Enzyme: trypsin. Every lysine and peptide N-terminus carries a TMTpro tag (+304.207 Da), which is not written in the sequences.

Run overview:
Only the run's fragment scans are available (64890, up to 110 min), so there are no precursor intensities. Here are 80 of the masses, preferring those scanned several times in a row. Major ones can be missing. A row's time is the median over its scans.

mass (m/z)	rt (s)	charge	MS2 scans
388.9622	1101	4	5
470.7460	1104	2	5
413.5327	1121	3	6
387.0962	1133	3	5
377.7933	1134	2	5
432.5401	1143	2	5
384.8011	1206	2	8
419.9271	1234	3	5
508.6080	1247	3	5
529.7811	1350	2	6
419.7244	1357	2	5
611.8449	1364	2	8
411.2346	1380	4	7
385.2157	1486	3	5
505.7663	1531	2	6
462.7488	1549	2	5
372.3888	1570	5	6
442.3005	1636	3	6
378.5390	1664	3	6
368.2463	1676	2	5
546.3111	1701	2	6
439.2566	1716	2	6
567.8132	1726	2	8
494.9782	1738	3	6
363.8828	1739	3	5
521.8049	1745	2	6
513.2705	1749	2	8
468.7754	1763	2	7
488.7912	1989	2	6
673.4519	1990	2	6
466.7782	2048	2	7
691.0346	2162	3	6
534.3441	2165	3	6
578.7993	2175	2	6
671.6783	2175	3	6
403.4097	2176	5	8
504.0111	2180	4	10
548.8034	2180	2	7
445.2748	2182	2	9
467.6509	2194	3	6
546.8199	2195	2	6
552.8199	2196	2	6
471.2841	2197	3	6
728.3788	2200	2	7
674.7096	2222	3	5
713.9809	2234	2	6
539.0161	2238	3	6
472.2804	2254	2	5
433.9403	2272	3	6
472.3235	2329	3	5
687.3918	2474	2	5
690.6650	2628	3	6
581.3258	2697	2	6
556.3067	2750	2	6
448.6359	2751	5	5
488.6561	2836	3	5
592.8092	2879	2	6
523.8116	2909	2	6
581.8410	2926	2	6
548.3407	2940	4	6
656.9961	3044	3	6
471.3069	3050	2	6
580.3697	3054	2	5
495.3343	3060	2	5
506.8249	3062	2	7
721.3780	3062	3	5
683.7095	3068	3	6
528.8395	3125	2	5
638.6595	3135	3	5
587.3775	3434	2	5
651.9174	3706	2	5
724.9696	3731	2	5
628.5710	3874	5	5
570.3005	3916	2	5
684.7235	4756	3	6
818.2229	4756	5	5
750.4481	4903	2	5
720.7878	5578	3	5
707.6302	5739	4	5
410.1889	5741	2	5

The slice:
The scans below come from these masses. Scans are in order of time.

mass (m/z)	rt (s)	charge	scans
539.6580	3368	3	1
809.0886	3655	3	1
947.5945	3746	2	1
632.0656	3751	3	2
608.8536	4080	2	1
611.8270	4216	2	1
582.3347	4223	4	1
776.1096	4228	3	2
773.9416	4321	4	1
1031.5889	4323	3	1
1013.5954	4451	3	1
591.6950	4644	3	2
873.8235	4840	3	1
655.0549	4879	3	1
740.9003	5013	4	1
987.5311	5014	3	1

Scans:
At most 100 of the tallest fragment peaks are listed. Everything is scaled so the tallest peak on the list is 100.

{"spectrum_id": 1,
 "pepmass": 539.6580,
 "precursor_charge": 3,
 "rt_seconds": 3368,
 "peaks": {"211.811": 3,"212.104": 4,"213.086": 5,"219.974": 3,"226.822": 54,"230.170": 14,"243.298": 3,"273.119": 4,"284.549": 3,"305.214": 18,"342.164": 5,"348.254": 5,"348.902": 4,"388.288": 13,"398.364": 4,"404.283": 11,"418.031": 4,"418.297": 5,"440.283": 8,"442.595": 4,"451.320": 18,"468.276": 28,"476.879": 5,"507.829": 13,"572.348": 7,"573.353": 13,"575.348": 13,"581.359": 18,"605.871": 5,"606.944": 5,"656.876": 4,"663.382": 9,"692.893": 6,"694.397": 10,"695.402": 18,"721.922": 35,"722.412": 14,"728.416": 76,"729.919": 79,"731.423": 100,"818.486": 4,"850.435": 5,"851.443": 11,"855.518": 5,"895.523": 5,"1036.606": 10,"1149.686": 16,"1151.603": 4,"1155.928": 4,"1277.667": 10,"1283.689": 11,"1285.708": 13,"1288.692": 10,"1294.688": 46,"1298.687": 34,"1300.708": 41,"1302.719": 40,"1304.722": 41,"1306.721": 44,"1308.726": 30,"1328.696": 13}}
Candidates:
  YLNSLKDR - fairly confident, 90%
Fragment ions: [(273.119, "y2-NH3"), (305.214, "whole tag"), (440.283, "a1"), (468.276, "b1"), (575.348, "y7²⁺"), (581.359, "b2"), (695.402, "b3"), (721.922, "b7²⁺"), (895.523, "b5"), (1036.606, "y6"), (1149.686, "y7")]

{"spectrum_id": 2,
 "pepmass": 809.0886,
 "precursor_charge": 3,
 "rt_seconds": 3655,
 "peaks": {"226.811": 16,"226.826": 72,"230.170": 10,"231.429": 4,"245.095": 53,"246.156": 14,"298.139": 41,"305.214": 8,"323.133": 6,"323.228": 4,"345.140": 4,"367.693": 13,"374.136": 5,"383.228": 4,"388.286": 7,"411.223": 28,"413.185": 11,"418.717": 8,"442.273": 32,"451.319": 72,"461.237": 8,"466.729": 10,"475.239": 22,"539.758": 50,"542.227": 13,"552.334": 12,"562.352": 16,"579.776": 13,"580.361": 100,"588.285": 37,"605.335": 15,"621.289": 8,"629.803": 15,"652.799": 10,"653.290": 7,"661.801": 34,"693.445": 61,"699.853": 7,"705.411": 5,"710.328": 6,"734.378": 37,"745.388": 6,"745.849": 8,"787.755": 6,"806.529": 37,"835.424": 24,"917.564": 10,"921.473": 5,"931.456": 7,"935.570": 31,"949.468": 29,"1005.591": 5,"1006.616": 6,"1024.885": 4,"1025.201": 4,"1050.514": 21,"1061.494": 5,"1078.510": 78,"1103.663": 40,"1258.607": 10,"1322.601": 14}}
Candidates:
  HYETNEPM[+15.9949]PAELIEK - confident, 99%
Fragment ions: [(245.095, "internal-PM[+15.9949]"), (298.139, "internal-PAE"), (305.214, "whole tag"), (345.140, "internal-ETN"), (367.693, "b3²⁺"), (374.136, "internal-EPM[+15.9949]"), (411.223, "internal-PAEL"), (413.185, "internal-PM[+15.9949]PA"), (442.273, "b1"), (451.319, "y1"), (466.729, "b5-NH3²⁺"), (475.239, "b5²⁺"), (539.758, "b6²⁺"), (542.227, "internal-PM[+15.9949]PAE"), (552.334, "y7²⁺"), (562.352, "y2-H2O"), (579.776, "b7-NH3²⁺"), (580.361, "y2"), (588.285, "b7²⁺"), (605.335, "b2"), (652.799, "b8-H2O²⁺"), (653.290, "b8-NH3²⁺"), (661.801, "b8²⁺"), (693.445, "y3"), (710.328, "b9²⁺"), (734.378, "b3"), (745.849, "b10²⁺"), (787.755, "p-CH4SO³⁺"), (806.529, "y4"), (835.424, "b4"), (917.564, "y5-H2O"), (921.473, "a5"), (931.456, "b5-H2O"), (935.570, "y5"), (949.468, "b5"), (1006.616, "y6"), (1050.514, "a6"), (1078.510, "b6"), (1103.663, "y7"), (1258.607, "b8-CH4SO"), (1322.601, "b8")]

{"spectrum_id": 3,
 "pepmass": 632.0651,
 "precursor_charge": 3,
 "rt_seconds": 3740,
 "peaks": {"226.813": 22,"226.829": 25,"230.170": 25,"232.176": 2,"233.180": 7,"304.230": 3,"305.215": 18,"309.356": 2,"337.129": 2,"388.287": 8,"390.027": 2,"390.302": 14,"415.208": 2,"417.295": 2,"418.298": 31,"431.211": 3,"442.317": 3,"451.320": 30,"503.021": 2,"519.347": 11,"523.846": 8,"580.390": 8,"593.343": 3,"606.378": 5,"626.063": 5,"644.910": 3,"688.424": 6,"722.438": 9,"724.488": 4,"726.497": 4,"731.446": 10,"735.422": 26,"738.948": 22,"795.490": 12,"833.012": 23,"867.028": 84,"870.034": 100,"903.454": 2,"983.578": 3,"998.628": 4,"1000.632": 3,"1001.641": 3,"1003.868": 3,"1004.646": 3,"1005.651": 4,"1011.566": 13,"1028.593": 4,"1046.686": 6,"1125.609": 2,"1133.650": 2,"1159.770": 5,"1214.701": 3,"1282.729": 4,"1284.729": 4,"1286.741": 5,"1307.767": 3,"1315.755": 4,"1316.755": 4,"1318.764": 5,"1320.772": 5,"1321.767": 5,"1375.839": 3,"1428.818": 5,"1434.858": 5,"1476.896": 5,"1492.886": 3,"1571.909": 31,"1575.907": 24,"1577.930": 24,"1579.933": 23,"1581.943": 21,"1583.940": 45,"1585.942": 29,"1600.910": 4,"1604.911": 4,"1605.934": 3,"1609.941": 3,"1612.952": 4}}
Candidates:
  LTSELYKK - confident, 99%
Fragment ions: [(305.215, "whole tag"), (390.302, "a1"), (418.298, "b1"), (431.211, "internal-TSEL"), (442.317, "y2²⁺"), (451.320, "y1"), (519.347, "b2"), (523.846, "y3²⁺"), (580.390, "y4²⁺"), (606.378, "b3"), (626.063, "p-H2O³⁺"), (644.910, "y5²⁺"), (688.424, "y6²⁺"), (722.438, "b7²⁺"), (735.422, "b4"), (738.948, "y7²⁺"), (983.578, "a6"), (1011.566, "b6"), (1046.686, "y3"), (1159.770, "y4"), (1375.839, "y6"), (1476.896, "y7")]

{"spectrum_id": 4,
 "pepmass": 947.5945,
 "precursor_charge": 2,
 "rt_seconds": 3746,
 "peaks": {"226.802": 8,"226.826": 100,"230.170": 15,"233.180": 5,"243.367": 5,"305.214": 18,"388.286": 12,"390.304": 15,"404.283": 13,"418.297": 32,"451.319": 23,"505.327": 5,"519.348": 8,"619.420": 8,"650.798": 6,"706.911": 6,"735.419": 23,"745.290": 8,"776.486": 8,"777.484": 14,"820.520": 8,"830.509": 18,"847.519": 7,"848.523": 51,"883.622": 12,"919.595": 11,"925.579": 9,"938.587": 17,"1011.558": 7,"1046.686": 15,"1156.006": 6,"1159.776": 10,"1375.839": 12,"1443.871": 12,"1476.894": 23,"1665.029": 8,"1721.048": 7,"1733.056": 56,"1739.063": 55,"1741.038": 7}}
Same neutral mass as scan 3, at another charge and at about the same time. The peaks in common include that scan's b2, b4, b6, y1, y3, y4, y6 and y7.
Candidates:
  LTSELYKK - confident, 99%
Fragment ions: [(305.214, "whole tag"), (390.304, "a1"), (418.297, "b1"), (451.319, "y1"), (519.348, "b2"), (735.419, "b4"), (830.509, "b5-H2O"), (883.622, "y2"), (938.587, "p-H2O²⁺"), (1011.558, "b6"), (1046.686, "y3"), (1159.776, "y4"), (1375.839, "y6"), (1443.871, "b7"), (1476.894, "y7")]

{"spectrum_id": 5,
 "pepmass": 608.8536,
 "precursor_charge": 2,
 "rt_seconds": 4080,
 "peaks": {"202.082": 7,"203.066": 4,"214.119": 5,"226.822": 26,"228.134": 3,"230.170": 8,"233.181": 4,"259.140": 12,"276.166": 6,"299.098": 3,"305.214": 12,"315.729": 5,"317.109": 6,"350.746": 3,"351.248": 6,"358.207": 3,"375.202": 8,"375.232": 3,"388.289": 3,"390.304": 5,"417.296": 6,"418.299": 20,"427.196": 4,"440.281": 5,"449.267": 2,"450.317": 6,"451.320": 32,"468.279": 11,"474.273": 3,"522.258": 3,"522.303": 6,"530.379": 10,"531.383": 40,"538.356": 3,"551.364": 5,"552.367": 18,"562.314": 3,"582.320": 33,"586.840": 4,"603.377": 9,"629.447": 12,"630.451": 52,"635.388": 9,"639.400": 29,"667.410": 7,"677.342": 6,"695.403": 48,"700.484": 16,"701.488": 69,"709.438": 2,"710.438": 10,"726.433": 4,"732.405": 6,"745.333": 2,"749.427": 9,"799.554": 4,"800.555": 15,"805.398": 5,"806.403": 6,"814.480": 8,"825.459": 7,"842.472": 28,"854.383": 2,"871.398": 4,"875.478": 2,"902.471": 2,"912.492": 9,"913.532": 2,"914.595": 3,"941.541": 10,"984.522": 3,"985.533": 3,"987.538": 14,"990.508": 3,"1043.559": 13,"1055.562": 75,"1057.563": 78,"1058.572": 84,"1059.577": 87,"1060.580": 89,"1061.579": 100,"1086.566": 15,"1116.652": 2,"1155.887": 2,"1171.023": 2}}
Candidates:
  YNLFVTR - confident, 99%
Fragment ions: [(259.140, "y2-NH3"), (276.166, "y2"), (305.214, "whole tag"), (358.207, "y3-NH3"), (375.232, "y3"), (440.281, "a1"), (468.279, "b1"), (522.303, "y4"), (582.320, "b2"), (635.388, "y5"), (667.410, "a3"), (695.403, "b3"), (732.405, "y6-NH3"), (749.427, "y6"), (814.480, "a4"), (842.472, "b4"), (941.541, "b5")]

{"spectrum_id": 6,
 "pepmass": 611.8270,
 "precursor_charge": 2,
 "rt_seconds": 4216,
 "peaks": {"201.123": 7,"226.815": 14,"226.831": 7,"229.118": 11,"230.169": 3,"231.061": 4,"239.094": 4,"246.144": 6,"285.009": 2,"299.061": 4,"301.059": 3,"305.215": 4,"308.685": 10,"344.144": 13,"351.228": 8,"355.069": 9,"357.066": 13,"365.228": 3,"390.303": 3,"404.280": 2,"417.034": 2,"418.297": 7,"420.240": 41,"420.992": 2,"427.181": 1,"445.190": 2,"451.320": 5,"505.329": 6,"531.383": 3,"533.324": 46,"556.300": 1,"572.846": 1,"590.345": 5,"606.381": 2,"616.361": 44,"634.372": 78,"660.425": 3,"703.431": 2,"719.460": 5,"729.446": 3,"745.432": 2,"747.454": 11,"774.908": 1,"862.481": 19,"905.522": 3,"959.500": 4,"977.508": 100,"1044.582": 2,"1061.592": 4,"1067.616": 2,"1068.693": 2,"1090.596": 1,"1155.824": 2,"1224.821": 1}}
Candidates:
  DITLDDLN - confident, 99%
Fragment ions: [(229.118, "y2-NH3"), (231.061, "internal-DD"), (246.144, "y2"), (305.215, "whole tag"), (344.144, "y3-NH3"), (420.240, "b1"), (445.190, "internal-TLDD"), (505.329, "a2"), (533.324, "b2"), (606.381, "a3"), (616.361, "b3-H2O"), (634.372, "b3"), (719.460, "a4"), (729.446, "b4-H2O"), (747.454, "b4"), (862.481, "b5"), (959.500, "b6-H2O"), (977.508, "b6"), (1090.596, "b7")]

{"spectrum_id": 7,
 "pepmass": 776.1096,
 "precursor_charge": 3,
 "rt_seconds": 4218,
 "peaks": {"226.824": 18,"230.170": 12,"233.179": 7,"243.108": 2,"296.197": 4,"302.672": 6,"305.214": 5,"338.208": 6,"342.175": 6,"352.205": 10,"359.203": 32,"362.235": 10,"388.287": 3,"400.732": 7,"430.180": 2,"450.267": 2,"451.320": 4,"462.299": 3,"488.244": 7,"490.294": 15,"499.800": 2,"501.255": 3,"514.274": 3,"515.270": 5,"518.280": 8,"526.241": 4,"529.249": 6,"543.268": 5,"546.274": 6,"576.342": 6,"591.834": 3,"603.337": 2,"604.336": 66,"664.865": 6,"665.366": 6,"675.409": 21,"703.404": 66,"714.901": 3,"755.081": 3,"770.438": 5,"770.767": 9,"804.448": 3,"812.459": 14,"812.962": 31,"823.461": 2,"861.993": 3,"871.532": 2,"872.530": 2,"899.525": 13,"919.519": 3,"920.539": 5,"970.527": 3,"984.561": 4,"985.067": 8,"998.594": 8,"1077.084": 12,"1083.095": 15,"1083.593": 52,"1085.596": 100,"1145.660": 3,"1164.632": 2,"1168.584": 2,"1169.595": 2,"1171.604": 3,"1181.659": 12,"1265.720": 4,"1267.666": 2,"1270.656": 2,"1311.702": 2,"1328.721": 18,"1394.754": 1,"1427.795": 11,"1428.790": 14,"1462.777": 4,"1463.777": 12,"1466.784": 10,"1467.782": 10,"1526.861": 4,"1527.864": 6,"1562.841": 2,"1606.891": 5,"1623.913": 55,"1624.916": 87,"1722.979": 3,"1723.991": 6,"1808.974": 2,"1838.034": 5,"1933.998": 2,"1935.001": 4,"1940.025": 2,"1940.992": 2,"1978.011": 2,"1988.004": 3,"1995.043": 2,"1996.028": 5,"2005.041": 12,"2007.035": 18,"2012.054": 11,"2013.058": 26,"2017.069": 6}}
Candidates:
  GQNVPVVFFNKEPSR - confident, 99%
Fragment ions: [(296.197, "internal-VPV"), (305.214, "whole tag"), (342.175, "y3-NH3"), (359.203, "y3"), (362.235, "b1"), (462.299, "a2"), (488.244, "y4"), (490.294, "b2"), (576.342, "a3"), (604.336, "b3"), (664.865, "y8²⁺"), (665.366, "y8²⁺ 13C"), (675.409, "a4"), (703.404, "b4"), (770.438, "p-NH3³⁺"), (770.767, "p-NH3³⁺ 13C"), (812.459, "y11²⁺"), (823.461, "internal-FNKE"), (861.993, "y12²⁺"), (871.532, "a6"), (899.525, "b6"), (920.539, "y5"), (984.561, "b12²⁺"), (998.594, "b7"), (1145.660, "b8"), (1164.632, "y7-NH3"), (1181.659, "y7"), (1311.702, "y8-NH3"), (1328.721, "y8"), (1427.795, "y9"), (1428.790, "y9 13C"), (1526.861, "y10"), (1527.864, "y10 13C"), (1606.891, "y11-NH3"), (1623.913, "y11"), (1624.916, "y11 13C"), (1722.979, "y12")]

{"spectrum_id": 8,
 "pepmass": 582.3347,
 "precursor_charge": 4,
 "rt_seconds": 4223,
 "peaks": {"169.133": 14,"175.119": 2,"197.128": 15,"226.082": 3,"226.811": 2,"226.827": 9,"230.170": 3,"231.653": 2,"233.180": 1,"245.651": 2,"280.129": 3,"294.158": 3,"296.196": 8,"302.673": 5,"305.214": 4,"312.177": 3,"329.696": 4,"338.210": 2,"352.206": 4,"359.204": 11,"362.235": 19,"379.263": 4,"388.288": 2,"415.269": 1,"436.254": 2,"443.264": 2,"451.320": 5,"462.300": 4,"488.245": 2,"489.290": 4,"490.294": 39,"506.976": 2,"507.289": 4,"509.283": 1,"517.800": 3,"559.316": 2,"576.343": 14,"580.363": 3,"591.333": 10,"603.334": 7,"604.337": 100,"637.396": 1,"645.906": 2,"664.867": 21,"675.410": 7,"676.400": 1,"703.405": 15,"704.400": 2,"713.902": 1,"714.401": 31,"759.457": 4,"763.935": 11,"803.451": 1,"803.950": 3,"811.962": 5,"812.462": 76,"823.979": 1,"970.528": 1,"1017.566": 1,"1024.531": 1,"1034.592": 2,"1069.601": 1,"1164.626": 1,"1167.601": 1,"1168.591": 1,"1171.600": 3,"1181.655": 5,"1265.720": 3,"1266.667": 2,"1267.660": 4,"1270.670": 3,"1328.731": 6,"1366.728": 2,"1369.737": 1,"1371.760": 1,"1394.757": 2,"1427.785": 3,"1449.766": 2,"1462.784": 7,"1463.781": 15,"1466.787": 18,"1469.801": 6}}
Same neutral mass as scan 7, at another charge and at about the same time. The peaks in common include scan 7's b4, y3, y4, y7, y8, y8²⁺, y9 and y11²⁺.
Candidates:
  GQNVPVVFFNKEPSR - confident, 99%
Fragment ions: [(169.133, "internal-VP-CO"), (175.119, "y1"), (197.128, "internal-VP"), (296.196, "internal-VPV"), (305.214, "whole tag"), (359.204, "y3"), (362.235, "b1"), (443.264, "internal-PVVF"), (462.300, "a2"), (488.245, "y4"), (490.294, "b2"), (509.283, "y6-NH3²⁺"), (517.800, "y6²⁺"), (576.343, "a3"), (591.333, "y7²⁺"), (604.337, "b3"), (664.867, "y8²⁺"), (675.410, "a4"), (703.405, "b4"), (714.401, "y9²⁺"), (763.935, "y10²⁺"), (803.451, "y11-H2O²⁺"), (803.950, "y11-NH3²⁺"), (812.462, "y11²⁺"), (1017.566, "y6-NH3"), (1034.592, "y6"), (1164.626, "y7-NH3"), (1181.655, "y7"), (1328.731, "y8"), (1427.785, "y9")]

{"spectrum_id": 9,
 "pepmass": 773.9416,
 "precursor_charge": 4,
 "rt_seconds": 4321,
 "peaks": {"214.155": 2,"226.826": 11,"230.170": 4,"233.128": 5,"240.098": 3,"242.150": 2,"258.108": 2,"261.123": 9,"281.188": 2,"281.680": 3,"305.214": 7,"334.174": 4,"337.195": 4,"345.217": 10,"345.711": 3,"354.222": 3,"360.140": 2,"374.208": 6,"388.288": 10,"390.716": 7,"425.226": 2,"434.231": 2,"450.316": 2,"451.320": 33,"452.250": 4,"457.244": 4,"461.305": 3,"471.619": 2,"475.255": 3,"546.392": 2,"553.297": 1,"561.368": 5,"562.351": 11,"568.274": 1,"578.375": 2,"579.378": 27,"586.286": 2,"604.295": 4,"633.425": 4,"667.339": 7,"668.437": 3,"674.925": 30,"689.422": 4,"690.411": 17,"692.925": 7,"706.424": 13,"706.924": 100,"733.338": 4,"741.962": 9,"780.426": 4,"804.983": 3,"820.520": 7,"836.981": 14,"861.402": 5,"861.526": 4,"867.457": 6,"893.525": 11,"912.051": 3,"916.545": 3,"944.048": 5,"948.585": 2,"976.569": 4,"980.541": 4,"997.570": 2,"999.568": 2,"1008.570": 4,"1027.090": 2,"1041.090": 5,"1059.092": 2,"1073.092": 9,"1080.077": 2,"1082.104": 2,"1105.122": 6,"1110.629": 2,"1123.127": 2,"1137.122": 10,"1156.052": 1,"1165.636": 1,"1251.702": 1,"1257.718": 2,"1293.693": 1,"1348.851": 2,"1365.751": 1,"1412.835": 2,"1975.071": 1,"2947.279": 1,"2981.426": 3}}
Candidates:
  M[+15.9949]TNLSLKPYLTEEQIQQK - tentative, 50%
  M[+15.9949]TNLSLKPYITEEQIQQK - tentative, 50%
I/L variants: identical fragment masses.
Fragment ions, taking the likeliest candidate: [(214.155, "internal-QI-CO"), (233.128, "internal-PY-CO"), (240.098, "internal-EQ-H2O"), (242.150, "internal-QI"), (258.108, "internal-EQ"), (261.123, "internal-PY"), (281.680, "y2-NH3²⁺"), (305.214, "whole tag"), (345.711, "y3-NH3²⁺"), (354.222, "y3²⁺"), (360.140, "internal-TEE"), (374.208, "internal-PYL"), (451.320, "y1"), (452.250, "b1"), (475.255, "internal-PYLT"), (546.392, "internal-LK"), (553.297, "b2"), (561.368, "y2-H2O"), (562.351, "y2-NH3"), (579.378, "y2"), (604.295, "internal-PYLTE"), (633.425, "internal-SLK"), (667.339, "b3"), (689.422, "y3-H2O"), (690.411, "y3-NH3"), (706.924, "b7²⁺"), (733.338, "internal-PYLTEE"), (780.426, "b4"), (820.520, "y4"), (836.981, "b9²⁺"), (867.457, "b5"), (893.525, "b10²⁺"), (916.545, "b6-CH4SO"), (944.048, "b11²⁺"), (948.585, "y5"), (980.541, "b6"), (999.568, "b12-H2O²⁺"), (1008.570, "b12²⁺"), (1073.092, "b13²⁺"), (1137.122, "b14²⁺"), (1348.851, "b7-CH4SO"), (1412.835, "b7")]

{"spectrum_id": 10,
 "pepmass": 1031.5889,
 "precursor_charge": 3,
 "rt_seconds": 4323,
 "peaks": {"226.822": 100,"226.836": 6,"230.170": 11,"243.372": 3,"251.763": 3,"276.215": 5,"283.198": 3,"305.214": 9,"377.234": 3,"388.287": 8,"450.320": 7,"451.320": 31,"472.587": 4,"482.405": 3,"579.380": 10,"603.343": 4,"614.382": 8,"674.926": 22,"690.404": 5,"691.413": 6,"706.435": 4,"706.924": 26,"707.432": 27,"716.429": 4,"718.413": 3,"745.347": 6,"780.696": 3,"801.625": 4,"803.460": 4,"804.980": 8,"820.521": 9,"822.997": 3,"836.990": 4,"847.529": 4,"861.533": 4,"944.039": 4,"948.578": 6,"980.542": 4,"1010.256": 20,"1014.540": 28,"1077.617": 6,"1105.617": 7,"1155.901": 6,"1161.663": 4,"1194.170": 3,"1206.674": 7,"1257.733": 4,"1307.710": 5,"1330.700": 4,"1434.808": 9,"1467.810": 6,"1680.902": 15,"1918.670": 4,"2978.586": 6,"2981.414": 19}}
Candidates:
  M[+15.9949]TNLSLKPYLTEEQIQQK - tentative, 50%
  M[+15.9949]TNLSLKPYITEEQIQQK - tentative, 50%
I/L variants: identical fragment masses.
Fragment ions, taking the likeliest candidate: [(305.214, "whole tag"), (451.320, "y1"), (579.380, "y2"), (603.343, "b3-CH4SO"), (690.404, "y3-NH3"), (706.924, "b7²⁺"), (707.432, "y3"), (716.429, "b4-CH4SO"), (803.460, "b5-CH4SO"), (820.521, "y4"), (836.990, "b9²⁺"), (944.039, "b11²⁺"), (948.578, "y5"), (980.542, "b6"), (1010.256, "p-CH4SO³⁺"), (1077.617, "y6"), (1206.674, "y7"), (1307.710, "y8"), (1680.902, "y11")]

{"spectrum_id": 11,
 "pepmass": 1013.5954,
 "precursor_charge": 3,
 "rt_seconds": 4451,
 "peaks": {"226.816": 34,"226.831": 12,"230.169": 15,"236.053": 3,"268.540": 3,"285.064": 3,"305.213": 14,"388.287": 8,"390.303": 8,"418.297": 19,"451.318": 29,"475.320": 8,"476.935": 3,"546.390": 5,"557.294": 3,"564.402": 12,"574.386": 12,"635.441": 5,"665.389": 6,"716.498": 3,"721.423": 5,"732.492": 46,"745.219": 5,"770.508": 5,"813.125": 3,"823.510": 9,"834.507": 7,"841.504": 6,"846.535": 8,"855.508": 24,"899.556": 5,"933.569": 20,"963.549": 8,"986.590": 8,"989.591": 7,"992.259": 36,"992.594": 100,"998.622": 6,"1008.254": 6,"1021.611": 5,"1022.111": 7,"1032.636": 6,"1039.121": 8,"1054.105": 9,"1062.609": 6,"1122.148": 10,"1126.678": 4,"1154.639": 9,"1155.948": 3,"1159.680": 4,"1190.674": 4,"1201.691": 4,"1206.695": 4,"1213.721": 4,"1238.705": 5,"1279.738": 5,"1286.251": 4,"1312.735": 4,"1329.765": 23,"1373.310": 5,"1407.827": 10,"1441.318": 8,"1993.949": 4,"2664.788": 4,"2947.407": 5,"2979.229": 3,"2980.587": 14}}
Candidates:
  IGVM[+15.9949]IEVGASKPEAVSNPALK - confident, 99%
Fragment ions: [(305.213, "whole tag"), (390.303, "a1"), (418.297, "b1"), (451.318, "y1"), (475.320, "b2"), (546.390, "a3"), (564.402, "y2"), (574.386, "b3"), (635.441, "y3"), (665.389, "y10²⁺"), (721.423, "b4"), (732.492, "y4"), (770.508, "b5-CH4SO"), (834.507, "b5"), (846.535, "y5"), (855.508, "b11²⁺"), (899.556, "b6-CH4SO"), (933.569, "y6"), (963.549, "b6"), (992.259, "p-CH4SO³⁺"), (992.594, "p-CH4SO³⁺ 13C"), (998.622, "b7-CH4SO"), (1032.636, "y7"), (1062.609, "b7"), (1126.678, "b9-CH4SO"), (1159.680, "y17²⁺"), (1190.674, "b9"), (1312.735, "y10-NH3"), (1329.765, "y10")]

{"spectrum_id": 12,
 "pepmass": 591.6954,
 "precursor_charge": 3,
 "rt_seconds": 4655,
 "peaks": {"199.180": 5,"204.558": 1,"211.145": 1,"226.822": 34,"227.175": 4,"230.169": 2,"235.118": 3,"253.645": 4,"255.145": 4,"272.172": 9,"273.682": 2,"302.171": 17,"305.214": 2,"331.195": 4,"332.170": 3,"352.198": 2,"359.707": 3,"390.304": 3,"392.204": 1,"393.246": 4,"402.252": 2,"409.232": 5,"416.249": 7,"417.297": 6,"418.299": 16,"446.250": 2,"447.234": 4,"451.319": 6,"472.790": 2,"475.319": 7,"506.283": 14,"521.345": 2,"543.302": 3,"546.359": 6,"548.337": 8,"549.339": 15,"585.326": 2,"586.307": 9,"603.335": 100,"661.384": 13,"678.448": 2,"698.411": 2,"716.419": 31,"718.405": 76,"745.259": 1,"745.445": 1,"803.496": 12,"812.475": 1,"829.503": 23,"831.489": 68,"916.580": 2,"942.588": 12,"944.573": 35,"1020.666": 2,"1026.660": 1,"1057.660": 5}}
Candidates:
  LGADGILILPPHPR - confident, 99%
Fragment ions: [(199.180, "internal-IL-CO"), (211.145, "internal-LP"), (227.175, "internal-IL"), (235.118, "internal-PH"), (253.645, "y4²⁺"), (255.145, "y2-NH3"), (272.172, "y2"), (302.171, "y5²⁺"), (305.214, "whole tag"), (332.170, "internal-PPH"), (390.304, "a1"), (392.204, "y3-NH3"), (409.232, "y3"), (418.299, "b1"), (475.319, "b2"), (506.283, "y4"), (546.359, "b3"), (548.337, "y10-NH3²⁺"), (586.307, "y5-NH3"), (603.335, "y5"), (661.384, "b4"), (716.419, "y6"), (718.405, "b5"), (803.496, "a6"), (812.475, "y7-NH3"), (829.503, "y7"), (831.489, "b6"), (916.580, "a7"), (942.588, "y8"), (944.573, "b7"), (1057.660, "b8")]

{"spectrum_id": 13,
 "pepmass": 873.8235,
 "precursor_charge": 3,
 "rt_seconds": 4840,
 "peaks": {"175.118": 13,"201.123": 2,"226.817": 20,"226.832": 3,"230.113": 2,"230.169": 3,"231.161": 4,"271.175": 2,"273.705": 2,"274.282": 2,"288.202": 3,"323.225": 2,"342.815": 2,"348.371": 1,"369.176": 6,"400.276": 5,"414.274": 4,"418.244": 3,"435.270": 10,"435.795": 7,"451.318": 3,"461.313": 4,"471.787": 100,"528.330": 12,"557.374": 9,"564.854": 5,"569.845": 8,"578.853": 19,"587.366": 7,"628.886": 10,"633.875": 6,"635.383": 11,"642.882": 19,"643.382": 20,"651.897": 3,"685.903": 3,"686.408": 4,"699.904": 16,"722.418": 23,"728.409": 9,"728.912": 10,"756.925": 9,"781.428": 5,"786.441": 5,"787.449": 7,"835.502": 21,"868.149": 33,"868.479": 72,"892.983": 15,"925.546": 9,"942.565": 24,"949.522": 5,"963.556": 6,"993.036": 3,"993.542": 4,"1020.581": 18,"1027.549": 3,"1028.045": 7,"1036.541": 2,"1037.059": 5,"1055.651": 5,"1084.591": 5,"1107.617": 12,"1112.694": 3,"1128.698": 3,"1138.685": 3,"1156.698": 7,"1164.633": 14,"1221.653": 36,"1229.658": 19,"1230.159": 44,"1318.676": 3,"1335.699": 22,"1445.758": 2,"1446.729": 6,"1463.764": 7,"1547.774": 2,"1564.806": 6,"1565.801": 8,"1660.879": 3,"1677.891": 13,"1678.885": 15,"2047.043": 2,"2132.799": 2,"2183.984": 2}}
Candidates:
  RLPGVDITQNGGSGQLSSIFIR - confident, 99%
Fragment ions: [(175.118, "y1"), (201.123, "internal-LS"), (230.113, "internal-TQ"), (231.161, "b1²⁺"), (271.175, "y2-NH3"), (288.202, "y2"), (369.176, "internal-PGVD"), (414.274, "b5²⁺"), (418.244, "y3-NH3"), (435.270, "y3"), (461.313, "b1"), (471.787, "b6²⁺"), (528.330, "b7²⁺"), (557.374, "b2-NH3"), (569.845, "b8-H2O²⁺"), (578.853, "b8²⁺"), (633.875, "b9-H2O²⁺"), (635.383, "y5"), (642.882, "b9²⁺"), (643.382, "b9²⁺ 13C"), (699.904, "b10²⁺"), (722.418, "y6"), (728.409, "b11²⁺"), (728.912, "b11²⁺ 13C"), (756.925, "b12²⁺"), (835.502, "y7"), (868.149, "p-NH3³⁺"), (868.479, "p-NH3³⁺ 13C"), (892.983, "b15²⁺"), (925.546, "b6-NH3"), (942.565, "b6"), (949.522, "b16²⁺"), (963.556, "y8"), (993.036, "b17²⁺"), (993.542, "b17²⁺ 13C"), (1020.581, "y9"), (1027.549, "b18-H2O²⁺"), (1028.045, "b18-NH3²⁺"), (1055.651, "b7"), (1084.591, "b19-NH3²⁺"), (1107.617, "y10"), (1128.698, "a8"), (1138.685, "b8-H2O"), (1156.698, "b8"), (1164.633, "y11"), (1221.653, "y12"), (1318.676, "y13-NH3"), (1335.699, "y13"), (1445.758, "y14-H2O"), (1446.729, "y14-NH3"), (1463.764, "y14"), (1547.774, "y15-NH3"), (1564.806, "y15"), (1565.801, "y15 13C"), (1677.891, "y16"), (1678.885, "y16 13C")]

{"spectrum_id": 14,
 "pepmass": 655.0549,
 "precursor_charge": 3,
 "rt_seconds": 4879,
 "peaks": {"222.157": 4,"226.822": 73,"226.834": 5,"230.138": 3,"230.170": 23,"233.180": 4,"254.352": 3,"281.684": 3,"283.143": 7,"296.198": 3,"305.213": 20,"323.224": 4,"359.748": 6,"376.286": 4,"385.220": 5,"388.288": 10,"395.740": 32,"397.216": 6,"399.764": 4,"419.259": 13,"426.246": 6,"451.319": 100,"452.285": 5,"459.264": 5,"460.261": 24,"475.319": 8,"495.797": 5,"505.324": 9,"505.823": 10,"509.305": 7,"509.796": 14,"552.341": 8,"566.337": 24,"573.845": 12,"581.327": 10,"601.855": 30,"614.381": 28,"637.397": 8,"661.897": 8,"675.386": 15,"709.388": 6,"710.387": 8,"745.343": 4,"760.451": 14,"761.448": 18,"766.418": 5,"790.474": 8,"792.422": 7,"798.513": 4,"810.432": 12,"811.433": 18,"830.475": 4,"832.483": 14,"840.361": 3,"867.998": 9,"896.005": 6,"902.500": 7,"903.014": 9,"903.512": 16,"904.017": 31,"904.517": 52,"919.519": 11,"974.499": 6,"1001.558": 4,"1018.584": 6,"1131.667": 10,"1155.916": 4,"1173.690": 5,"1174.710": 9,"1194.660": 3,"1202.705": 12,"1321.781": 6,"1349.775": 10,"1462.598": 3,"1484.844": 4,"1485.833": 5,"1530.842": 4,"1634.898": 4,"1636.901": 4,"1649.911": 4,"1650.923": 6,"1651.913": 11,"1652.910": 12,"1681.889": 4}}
Candidates:
  TRLDEVLAFYK - confident, 99%
Fragment ions: [(281.684, "b2²⁺"), (305.213, "whole tag"), (385.220, "internal-RLD"), (395.740, "b4²⁺"), (451.319, "y1"), (460.261, "b5²⁺"), (509.796, "b6²⁺"), (566.337, "b7²⁺"), (601.855, "b8²⁺"), (614.381, "y2"), (675.386, "b9²⁺"), (761.448, "y3"), (790.474, "b4"), (832.483, "y4"), (919.519, "b5"), (1001.558, "b6-NH3"), (1018.584, "b6"), (1131.667, "b7"), (1173.690, "y7"), (1174.710, "a8"), (1202.705, "b8"), (1321.781, "a9"), (1349.775, "b9")]

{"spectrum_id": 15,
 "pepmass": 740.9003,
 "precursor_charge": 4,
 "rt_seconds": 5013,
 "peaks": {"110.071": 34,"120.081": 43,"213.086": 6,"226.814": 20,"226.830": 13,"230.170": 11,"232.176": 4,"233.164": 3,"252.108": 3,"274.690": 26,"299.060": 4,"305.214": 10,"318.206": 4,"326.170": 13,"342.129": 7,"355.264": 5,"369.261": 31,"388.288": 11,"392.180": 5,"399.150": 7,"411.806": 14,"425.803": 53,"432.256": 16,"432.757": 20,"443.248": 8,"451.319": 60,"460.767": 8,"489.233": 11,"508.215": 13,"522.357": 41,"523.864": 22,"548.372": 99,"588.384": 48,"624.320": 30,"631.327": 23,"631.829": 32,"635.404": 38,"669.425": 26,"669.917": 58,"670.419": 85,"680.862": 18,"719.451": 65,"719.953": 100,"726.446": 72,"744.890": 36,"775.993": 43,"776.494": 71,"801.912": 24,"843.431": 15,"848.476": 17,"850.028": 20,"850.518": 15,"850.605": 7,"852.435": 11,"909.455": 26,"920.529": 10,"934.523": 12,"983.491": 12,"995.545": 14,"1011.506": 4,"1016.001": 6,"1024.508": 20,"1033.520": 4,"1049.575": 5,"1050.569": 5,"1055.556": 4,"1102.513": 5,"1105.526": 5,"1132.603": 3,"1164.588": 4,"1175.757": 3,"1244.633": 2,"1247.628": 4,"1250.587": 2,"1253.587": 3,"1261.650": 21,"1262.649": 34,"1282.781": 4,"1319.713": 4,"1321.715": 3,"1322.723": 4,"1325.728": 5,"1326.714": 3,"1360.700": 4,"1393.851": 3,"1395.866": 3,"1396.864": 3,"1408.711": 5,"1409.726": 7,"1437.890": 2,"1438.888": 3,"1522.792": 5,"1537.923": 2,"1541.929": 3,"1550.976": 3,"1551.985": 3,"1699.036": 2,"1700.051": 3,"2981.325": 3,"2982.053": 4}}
Candidates:
  TTGGGAVFHDLQNTNFTFLSPK - confident, 99%
Fragment ions: [(110.071, "immonium H"), (120.081, "immonium F"), (274.690, "y2²⁺"), (305.214, "whole tag"), (318.206, "y3²⁺"), (451.319, "y1"), (548.372, "y2"), (624.320, "b10²⁺"), (635.404, "y3"), (680.862, "b11²⁺"), (744.890, "b12²⁺"), (801.912, "b13²⁺"), (843.431, "b14-H2O²⁺"), (848.476, "b7"), (852.435, "b14²⁺"), (909.455, "b15²⁺"), (995.545, "b8"), (1024.508, "b17-H2O²⁺"), (1033.520, "b17²⁺"), (1132.603, "b9"), (1247.628, "b10")]

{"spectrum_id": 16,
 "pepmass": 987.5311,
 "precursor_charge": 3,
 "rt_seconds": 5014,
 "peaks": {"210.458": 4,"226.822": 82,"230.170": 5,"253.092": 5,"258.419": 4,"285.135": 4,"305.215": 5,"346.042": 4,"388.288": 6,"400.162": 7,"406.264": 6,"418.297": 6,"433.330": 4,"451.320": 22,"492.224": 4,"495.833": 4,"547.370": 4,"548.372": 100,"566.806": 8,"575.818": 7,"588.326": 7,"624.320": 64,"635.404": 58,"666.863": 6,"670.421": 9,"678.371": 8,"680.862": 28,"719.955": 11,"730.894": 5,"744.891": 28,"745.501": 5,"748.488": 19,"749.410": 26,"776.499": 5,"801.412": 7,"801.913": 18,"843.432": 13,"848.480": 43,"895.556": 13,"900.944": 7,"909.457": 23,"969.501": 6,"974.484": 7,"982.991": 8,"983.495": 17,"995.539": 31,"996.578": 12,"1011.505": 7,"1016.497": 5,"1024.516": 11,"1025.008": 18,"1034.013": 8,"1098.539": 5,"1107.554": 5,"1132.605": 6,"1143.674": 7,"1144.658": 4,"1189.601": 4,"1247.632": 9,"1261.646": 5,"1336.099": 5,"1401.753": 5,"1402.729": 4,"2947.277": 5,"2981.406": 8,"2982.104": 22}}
Same neutral mass as scan 15, at another charge and at about the same time. The peaks in common include scan 15's b10²⁺, b11²⁺, b12²⁺, b13²⁺, b15²⁺, y1, y2 and y3.
Candidates:
  TTGGGAVFHDLQNTNFTFLSPK - confident, 99%
Fragment ions: [(253.092, "internal-HD"), (285.135, "internal-FH"), (305.215, "whole tag"), (400.162, "internal-FHD"), (406.264, "b1"), (451.320, "y1"), (548.372, "y2"), (566.806, "b9²⁺"), (624.320, "b10²⁺"), (635.404, "y3"), (678.371, "b5"), (680.862, "b11²⁺"), (744.891, "b12²⁺"), (748.488, "y4"), (749.410, "b6"), (801.913, "b13²⁺"), (843.432, "b14-H2O²⁺"), (848.480, "b7"), (895.556, "y5"), (900.944, "b15-NH3²⁺"), (909.457, "b15²⁺"), (974.484, "b16-NH3²⁺"), (982.991, "b16²⁺"), (983.495, "b16²⁺ 13C"), (995.539, "b8"), (1024.516, "b17-H2O²⁺"), (1025.008, "b17-NH3²⁺"), (1098.539, "b18-NH3²⁺"), (1132.605, "b9"), (1143.674, "y7"), (1247.632, "b10")]

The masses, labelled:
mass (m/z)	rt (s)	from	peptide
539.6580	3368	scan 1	YLNSLKDR
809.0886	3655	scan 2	HYETNEPM[+15.9949]PAELIEK
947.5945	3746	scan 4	LTSELYKK
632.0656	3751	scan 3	LTSELYKK
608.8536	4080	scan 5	YNLFVTR
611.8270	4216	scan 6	DITLDDLN
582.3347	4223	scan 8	GQNVPVVFFNKEPSR
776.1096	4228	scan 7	GQNVPVVFFNKEPSR
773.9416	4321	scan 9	M[+15.9949]TNLSLKPYLTEEQIQQK (I or L uncertain)
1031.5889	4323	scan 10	M[+15.9949]TNLSLKPYLTEEQIQQK (I or L uncertain)
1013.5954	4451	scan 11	IGVM[+15.9949]IEVGASKPEAVSNPALK
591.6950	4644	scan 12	LGADGILILPPHPR
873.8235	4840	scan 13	RLPGVDITQNGGSGQLSSIFIR
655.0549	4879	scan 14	TRLDEVLAFYK
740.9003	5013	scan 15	TTGGGAVFHDLQNTNFTFLSPK
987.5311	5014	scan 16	TTGGGAVFHDLQNTNFTFLSPK